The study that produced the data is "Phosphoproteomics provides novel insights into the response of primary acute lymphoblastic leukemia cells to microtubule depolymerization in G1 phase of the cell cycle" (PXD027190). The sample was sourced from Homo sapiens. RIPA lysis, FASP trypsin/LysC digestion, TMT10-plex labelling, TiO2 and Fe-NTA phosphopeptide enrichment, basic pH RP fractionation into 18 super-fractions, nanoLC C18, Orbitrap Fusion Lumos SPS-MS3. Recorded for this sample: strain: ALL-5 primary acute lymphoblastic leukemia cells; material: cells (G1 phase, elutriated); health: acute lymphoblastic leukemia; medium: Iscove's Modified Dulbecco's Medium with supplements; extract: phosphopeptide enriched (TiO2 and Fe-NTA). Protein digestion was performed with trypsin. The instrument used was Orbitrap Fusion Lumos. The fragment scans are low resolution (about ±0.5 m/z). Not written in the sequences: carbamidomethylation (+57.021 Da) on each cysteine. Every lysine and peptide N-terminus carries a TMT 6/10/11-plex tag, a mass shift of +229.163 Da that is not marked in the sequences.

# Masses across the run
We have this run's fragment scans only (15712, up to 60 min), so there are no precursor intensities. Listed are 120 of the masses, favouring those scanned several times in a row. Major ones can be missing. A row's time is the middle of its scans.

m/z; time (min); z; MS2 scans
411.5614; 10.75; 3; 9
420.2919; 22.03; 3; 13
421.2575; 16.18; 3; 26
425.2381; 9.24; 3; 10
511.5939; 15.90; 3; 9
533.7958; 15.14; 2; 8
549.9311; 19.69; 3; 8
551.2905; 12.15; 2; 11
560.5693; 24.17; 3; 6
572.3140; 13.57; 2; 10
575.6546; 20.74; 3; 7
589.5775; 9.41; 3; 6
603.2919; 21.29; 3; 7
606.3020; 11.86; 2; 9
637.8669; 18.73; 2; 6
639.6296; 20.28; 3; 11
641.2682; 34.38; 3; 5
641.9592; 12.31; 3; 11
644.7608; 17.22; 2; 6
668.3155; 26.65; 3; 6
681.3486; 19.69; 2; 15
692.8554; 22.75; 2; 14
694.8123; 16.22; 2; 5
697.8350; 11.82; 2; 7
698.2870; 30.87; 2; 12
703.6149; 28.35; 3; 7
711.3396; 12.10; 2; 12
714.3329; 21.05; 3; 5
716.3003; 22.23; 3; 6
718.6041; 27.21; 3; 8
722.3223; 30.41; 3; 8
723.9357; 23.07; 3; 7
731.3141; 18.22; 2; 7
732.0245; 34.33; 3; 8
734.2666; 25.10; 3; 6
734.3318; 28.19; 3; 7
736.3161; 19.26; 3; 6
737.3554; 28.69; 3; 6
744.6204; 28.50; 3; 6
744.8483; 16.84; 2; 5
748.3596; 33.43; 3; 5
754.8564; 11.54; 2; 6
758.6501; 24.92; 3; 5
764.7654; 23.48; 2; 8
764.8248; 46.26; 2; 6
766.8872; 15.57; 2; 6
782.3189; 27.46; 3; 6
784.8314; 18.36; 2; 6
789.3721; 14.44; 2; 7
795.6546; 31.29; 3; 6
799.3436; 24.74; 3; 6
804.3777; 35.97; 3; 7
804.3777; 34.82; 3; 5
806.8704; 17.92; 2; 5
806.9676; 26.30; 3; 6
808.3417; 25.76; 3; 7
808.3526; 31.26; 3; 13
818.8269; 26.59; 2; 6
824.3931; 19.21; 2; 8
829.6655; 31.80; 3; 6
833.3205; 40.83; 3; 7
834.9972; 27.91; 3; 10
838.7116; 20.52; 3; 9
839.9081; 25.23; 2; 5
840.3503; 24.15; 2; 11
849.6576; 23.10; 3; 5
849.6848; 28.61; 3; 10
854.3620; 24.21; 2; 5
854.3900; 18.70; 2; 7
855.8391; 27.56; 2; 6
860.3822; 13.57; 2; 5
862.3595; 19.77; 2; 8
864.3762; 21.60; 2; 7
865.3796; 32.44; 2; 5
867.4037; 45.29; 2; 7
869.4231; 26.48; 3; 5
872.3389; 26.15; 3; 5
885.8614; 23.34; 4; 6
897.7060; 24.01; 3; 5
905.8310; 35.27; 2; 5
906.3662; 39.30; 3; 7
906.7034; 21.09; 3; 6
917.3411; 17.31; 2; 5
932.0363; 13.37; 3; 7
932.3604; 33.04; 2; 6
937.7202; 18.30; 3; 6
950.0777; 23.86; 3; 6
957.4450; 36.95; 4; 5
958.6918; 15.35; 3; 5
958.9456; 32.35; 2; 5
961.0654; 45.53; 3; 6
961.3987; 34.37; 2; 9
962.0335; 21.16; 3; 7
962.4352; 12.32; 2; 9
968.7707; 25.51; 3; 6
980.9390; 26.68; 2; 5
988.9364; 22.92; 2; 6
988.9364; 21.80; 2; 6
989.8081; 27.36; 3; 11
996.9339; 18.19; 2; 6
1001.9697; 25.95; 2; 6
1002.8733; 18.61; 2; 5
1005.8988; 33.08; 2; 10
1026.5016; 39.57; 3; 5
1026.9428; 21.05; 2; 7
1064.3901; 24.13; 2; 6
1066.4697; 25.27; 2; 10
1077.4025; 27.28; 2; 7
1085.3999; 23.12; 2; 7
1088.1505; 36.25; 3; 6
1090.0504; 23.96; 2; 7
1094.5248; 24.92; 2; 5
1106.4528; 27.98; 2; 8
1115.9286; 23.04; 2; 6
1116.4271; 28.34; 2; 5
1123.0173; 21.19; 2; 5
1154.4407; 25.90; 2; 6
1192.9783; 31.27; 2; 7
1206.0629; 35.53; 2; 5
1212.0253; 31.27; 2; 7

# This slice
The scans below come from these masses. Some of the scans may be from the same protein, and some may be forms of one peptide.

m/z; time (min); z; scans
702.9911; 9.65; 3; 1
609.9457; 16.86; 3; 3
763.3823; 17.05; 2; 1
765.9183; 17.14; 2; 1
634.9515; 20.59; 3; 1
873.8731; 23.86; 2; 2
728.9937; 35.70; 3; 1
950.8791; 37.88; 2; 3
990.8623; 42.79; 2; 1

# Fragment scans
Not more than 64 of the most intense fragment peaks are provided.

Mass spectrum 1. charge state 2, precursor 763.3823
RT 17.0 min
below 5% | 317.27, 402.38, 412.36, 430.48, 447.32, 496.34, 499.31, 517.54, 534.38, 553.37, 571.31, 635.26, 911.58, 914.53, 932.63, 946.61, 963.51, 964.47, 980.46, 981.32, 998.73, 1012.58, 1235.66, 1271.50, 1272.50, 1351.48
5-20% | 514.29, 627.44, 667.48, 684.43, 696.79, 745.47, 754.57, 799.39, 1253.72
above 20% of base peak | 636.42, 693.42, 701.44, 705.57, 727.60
Best match: SISS[+79.9663]DGRPLER [tentative]; or SIS[+79.9663]SDGRPLER [doubtful]
Source protein: Signal-induced proliferation-associated 1-like protein 1 (SIPA1L1, O43166)
Peak labels, taking the likeliest candidate:
ion	m/z
y6	727.60
b5-H3PO4	701.44
b4	684.43
precursor-H2O++	754.57
b5	799.39
b10-H3PO4++	627.44
y4	514.29
b10-H3PO4	1253.72
b2	430.48
b7-H3PO4	914.53
b1	317.27
b3-H2O	499.31
b7	1012.58
y8-H3PO4	911.58

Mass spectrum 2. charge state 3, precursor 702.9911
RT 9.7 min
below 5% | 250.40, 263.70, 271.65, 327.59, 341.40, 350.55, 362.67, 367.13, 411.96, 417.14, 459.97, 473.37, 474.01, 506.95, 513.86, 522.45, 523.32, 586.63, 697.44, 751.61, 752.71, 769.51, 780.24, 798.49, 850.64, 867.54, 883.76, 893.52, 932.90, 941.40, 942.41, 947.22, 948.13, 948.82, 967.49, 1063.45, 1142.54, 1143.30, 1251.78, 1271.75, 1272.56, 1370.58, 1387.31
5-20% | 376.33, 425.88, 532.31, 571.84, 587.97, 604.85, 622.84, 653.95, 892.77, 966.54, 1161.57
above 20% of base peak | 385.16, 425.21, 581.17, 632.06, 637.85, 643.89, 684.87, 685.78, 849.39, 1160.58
Best match: NS[+79.9663]LT[+79.9663]AAPVNLPGT[+79.9663]NLR [leaning]
Source protein: Leucine-rich repeat transmembrane protein FLRT3 (FLRT3, Q9NZU0), if the peptide is right
Peak labels:
ion	m/z
y10++	581.17
b6-H3PO4	849.39
y10	1160.58
y3-NH3	385.16
y10-H2O++	571.84
y10 iso1	1161.57
y5-H3PO4++	271.65
y9	1063.45
b10-H3PO4	1272.56
b10	1370.58

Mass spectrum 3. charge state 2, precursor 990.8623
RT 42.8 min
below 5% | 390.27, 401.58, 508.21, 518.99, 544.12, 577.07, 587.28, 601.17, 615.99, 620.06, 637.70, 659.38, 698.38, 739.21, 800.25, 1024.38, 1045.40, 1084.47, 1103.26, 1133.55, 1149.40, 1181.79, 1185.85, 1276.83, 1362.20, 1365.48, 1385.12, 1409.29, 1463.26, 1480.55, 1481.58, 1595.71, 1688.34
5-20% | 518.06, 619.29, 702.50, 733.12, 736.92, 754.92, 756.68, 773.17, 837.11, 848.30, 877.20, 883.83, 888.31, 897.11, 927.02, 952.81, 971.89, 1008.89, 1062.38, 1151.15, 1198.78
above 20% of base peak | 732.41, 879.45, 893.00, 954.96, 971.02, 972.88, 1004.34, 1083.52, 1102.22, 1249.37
Best match: CQTLFGFDS[+79.9663]DDES[+79.9663]A [confident]
Source protein: Zinc finger protein 654 (ZNF654, Q8IZM8)
Peak labels:
ion	m/z
b5	879.45
b4	732.41
y9-H3PO4	1004.34
y9	1102.22
b7	1083.52
y10	1249.37
b3	619.29
y5-H3PO4	518.06
y7-H3PO4	800.25
b10	1480.55
b11	1595.71
b7 iso1	1084.47
y9 iso1	1103.26
b1	390.27
y5	615.99
y5-H3PO4 iso1	518.99
b3-H2O	601.17
b10 iso1	1481.58

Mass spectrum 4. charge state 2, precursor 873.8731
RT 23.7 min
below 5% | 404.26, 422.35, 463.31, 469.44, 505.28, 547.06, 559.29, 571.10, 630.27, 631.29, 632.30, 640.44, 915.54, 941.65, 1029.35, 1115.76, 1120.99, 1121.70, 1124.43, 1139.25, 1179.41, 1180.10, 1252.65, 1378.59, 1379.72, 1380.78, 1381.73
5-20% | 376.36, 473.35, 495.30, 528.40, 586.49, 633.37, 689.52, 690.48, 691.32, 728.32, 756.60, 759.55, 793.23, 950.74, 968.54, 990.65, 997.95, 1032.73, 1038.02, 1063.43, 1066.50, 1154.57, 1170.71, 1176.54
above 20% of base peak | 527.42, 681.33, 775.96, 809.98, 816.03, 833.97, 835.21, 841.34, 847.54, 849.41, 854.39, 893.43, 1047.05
Best match: SSS[+79.9663]LGIPDADCCR [leaning]; or SS[+79.9663]SLGIPDADCCR [doubtful]; or S[+79.9663]SSLGIPDADCCR [doubtful]
Source protein: Mitogen-activated protein kinase kinase kinase kinase 1 (MAP4K1, Q92918)
Peak labels, taking the likeliest candidate:
ion	m/z
b6	854.39
y7	893.43
y5	681.33
y3	495.30
b6-H3PO4	756.60
b8-H3PO4	968.54
y10	1176.54
b3-H3PO4	473.35
b8	1066.50
y9	1063.43
b10-H3PO4	1154.57
a2	376.36
b4-H3PO4	586.49
b10	1252.65
b2	404.26

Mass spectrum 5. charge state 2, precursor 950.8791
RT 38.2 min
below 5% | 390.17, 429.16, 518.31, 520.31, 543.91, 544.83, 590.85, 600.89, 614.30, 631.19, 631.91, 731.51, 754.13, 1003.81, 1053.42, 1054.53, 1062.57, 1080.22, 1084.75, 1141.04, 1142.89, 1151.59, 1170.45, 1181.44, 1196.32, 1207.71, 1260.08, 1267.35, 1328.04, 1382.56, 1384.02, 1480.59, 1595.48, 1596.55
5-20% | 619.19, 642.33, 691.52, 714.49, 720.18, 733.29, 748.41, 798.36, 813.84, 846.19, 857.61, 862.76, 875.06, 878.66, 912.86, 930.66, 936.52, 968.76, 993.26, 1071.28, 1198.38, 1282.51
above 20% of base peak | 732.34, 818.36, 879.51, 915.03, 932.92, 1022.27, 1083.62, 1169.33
Relative to scan 3, the neutral mass is about 79.97 Da lighter. The peaks in common include scan 3's b1, b3, b4, b5, b7, b10 and b11. Moved by the same mass: that scan's y9 to 1022.27, y10 to 1169.33.
Best match: CQTLFGFDS[+79.9663]DDESA [confident]
Source protein: Zinc finger protein 654 (ZNF654, Q8IZM8)
Peak labels:
ion	m/z
b5	879.51
b4	732.34
b7	1083.62
y9	1022.27
y10	1169.33
y7	818.36
b3	619.19
b6	936.52
y7-H3PO4	720.18
b4 iso1	733.29
y11	1282.51
b8	1198.38
b4-H2O	714.49
y10-H3PO4	1071.28
b10	1480.59
b1	390.17
b11	1595.48
b2	518.31
y10 iso1	1170.45
b8-NH3	1181.44
b11 iso1	1596.55
b10-H3PO4	1382.56
b7 iso1	1084.75

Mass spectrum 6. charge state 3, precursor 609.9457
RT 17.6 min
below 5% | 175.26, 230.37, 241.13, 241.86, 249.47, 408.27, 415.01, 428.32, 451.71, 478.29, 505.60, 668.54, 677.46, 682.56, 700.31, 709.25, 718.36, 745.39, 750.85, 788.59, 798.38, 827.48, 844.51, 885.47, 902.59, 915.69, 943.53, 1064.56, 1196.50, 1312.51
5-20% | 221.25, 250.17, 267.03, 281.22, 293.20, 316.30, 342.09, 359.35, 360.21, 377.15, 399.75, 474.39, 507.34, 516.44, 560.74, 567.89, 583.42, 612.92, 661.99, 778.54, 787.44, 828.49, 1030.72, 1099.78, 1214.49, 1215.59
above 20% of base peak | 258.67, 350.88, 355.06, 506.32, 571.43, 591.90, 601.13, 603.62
Best match: FEPPQSDS[+79.9663]DGQRR [fairly confident]; or FEPPQS[+79.9663]DSDGQRR [doubtful]
Source protein: U2 snRNP-associated SURP motif-containing protein (U2SURP, O15042)
Peak labels, taking the likeliest candidate:
ion	m/z
y4++	258.67
b2	506.32
b3	603.62
y6-H3PO4++ or b4++	350.88
y11-H3PO4++	612.92
b7	1030.72
b9-H3PO4	1214.49
y6++	399.75
y5++	316.30
y6+++	267.03
y11++	661.99
b12-H3PO4++	778.54
b2 iso1	507.34
b9-H3PO4 iso1	1215.59
y4	516.44
b5	828.49
b8-H3PO4	1099.78
y3++	230.37
y7-H3PO4++	408.27
b9	1312.51
y1	175.26
y6	798.38
b12++	827.48
b6	915.69
y12-H3PO4++	677.46
y8-H3PO4	902.59

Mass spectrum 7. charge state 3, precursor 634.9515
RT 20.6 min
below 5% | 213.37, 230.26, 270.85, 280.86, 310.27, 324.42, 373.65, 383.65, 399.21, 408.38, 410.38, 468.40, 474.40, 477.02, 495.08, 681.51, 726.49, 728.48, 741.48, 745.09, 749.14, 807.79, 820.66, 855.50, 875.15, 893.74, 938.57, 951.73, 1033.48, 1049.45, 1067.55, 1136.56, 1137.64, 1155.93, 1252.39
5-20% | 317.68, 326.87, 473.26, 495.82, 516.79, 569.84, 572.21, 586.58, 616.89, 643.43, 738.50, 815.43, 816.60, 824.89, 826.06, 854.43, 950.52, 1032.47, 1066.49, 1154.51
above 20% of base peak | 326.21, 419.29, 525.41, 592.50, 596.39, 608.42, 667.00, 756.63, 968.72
Best match: SSS[+79.9663]LGIPDADCCRR [leaning]; or SS[+79.9663]SLGIPDADCCRR [doubtful]; or S[+79.9663]SSLGIPDADCCRR [doubtful]
Source protein: Mitogen-activated protein kinase kinase kinase kinase 1 (MAP4K1, Q92918)
Peak labels, taking the likeliest candidate:
ion	m/z
y6++	419.29
y4++	326.21
y8++	525.41
b6-H3PO4	756.63
y11++	667.00
b5-H3PO4	643.43
b3-H3PO4 or y3-H2O	473.26
b6	854.43
b10-H3PO4	1154.51
y8-NH3	1032.47
b8	1066.49
y5++	383.65
y13-H3PO4++	745.09
b6 iso1	855.50
b10	1252.39
y8-NH3 iso1	1033.48
y8	1049.45
b8 iso1	1067.55

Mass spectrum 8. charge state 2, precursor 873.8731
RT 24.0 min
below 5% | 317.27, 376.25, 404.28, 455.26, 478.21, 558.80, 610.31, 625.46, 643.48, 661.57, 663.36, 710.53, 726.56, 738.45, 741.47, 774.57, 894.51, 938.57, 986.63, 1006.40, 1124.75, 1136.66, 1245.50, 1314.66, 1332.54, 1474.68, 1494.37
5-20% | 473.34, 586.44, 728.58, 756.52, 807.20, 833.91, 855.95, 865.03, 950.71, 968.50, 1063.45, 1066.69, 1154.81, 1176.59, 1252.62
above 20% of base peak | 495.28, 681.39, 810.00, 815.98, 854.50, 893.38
Best match: SSS[+79.9663]LGIPDADCCR [fairly confident]
Source protein: Mitogen-activated protein kinase kinase kinase kinase 1 (MAP4K1, Q92918)
Peak labels:
ion	m/z
y7	893.38
y5	681.39
b6	854.50
y3	495.28
b6-H3PO4	756.52
b8-H3PO4	968.50
b8	1066.69
y10	1176.59
b3-H3PO4	473.34
b4-H3PO4	586.44
y9	1063.45
b10-H3PO4	1154.81
b10	1252.62
precursor-H2O++	865.03
b5-H3PO4	643.48
b5	741.47
y11-H3PO4	1245.50
y8	1006.40
b2	404.28
b1	317.27
b11-H3PO4	1314.66
y7 iso1	894.51
y4	610.31
y12-H3PO4	1332.54
b12-H3PO4	1474.68
y3-NH3	478.21

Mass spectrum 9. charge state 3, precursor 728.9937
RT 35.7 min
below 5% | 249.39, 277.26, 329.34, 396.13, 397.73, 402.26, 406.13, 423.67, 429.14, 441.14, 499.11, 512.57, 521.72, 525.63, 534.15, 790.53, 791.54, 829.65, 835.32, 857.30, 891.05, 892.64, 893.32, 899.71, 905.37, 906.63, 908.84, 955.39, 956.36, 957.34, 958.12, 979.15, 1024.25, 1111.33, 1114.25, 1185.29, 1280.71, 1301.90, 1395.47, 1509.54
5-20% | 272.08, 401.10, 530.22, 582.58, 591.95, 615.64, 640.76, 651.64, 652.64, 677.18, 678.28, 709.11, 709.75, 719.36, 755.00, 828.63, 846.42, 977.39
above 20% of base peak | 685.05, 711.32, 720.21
Best match: LSAS[+79.9663]SSISS[+79.9663]ADLFEEPR [doubtful]; or LSASSS[+79.9663]ISS[+79.9663]ADLFEEPR [doubtful]; or LSASS[+79.9663]SISS[+79.9663]ADLFEEPR [doubtful]; or LS[+79.9663]ASSSISS[+79.9663]ADLFEEPR [doubtful]
Source protein: ADP-ribosylation factor GTPase-activating protein 3 (ARFGAP3, Q9NP61), if the peptide is right
Peak labels, taking the likeliest candidate:
ion	m/z
y5	677.18
b10++	640.76
y4	530.22
y10++	615.64
b10-H3PO4++	591.95
y3	401.10
y2	272.08
b7-H3PO4	857.30
y6	790.53
y7	905.37
b8++	521.72
y6 iso1	791.54
b8-H2O++	512.57
b11	1395.47

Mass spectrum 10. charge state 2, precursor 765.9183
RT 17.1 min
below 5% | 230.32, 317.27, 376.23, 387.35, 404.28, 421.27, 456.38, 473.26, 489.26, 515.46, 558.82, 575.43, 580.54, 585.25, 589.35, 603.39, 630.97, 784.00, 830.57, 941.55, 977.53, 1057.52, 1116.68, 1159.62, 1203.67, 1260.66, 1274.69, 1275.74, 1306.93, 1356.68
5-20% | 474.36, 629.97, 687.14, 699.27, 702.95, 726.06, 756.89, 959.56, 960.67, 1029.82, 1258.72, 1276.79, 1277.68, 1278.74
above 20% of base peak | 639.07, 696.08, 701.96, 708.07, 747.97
Best match: SSS[+79.9663]KESLVR [fairly confident]; or SSSKES[+79.9663]LVR [doubtful]
Source protein: Golgin subfamily A member 4 (GOLGA4, Q13439)
Peak labels, taking the likeliest candidate:
ion	m/z
y4	474.36
precursor-H2O++	756.89
b8-H3PO4	1258.72
b5-H3PO4	959.56
y7-H3PO4	1029.82
b3-H3PO4	473.26
y4-H2O	456.38
b7-H3PO4++	580.54
b5	1057.52
b2	404.28
y8-H3PO4	1116.68
y5	603.39
b7-H3PO4	1159.62
y7-H3PO4++	515.46
b8	1356.68
b1	317.27
b4-H3PO4	830.57
y3	387.35
a2	376.23

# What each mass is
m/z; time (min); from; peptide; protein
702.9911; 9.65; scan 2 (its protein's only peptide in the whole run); NS[+79.9663]LT[+79.9663]AAPVNLPGT[+79.9663]NLR (uncertain); FLRT3, if the peptide is right (rests on one peptide)
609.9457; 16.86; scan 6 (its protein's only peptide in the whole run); FEPPQSDS[+79.9663]DGQRR (site uncertain); U2SURP (rests on one peptide)
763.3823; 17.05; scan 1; SISS[+79.9663]DGRPLER (site uncertain); SIPA1L1
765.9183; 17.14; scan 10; SSS[+79.9663]KESLVR (site uncertain); GOLGA4
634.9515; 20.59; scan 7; SSS[+79.9663]LGIPDADCCRR (site uncertain); MAP4K1
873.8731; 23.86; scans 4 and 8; SSS[+79.9663]LGIPDADCCR; MAP4K1
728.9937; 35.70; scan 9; LSAS[+79.9663]SSISS[+79.9663]ADLFEEPR (only a guess); ARFGAP3, if the peptide is right
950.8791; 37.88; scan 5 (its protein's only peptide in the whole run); CQTLFGFDS[+79.9663]DDESA; ZNF654 (rests on one peptide)
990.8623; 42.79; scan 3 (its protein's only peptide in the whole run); CQTLFGFDS[+79.9663]DDES[+79.9663]A; ZNF654 (rests on one peptide)

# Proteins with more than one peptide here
- Scans 4, 7 and 8: 2 peptides of Mitogen-activated protein kinase kinase kinase kinase 1 (MAP4K1, Q92918). These scans cover residues 324-337 of its 833 residues.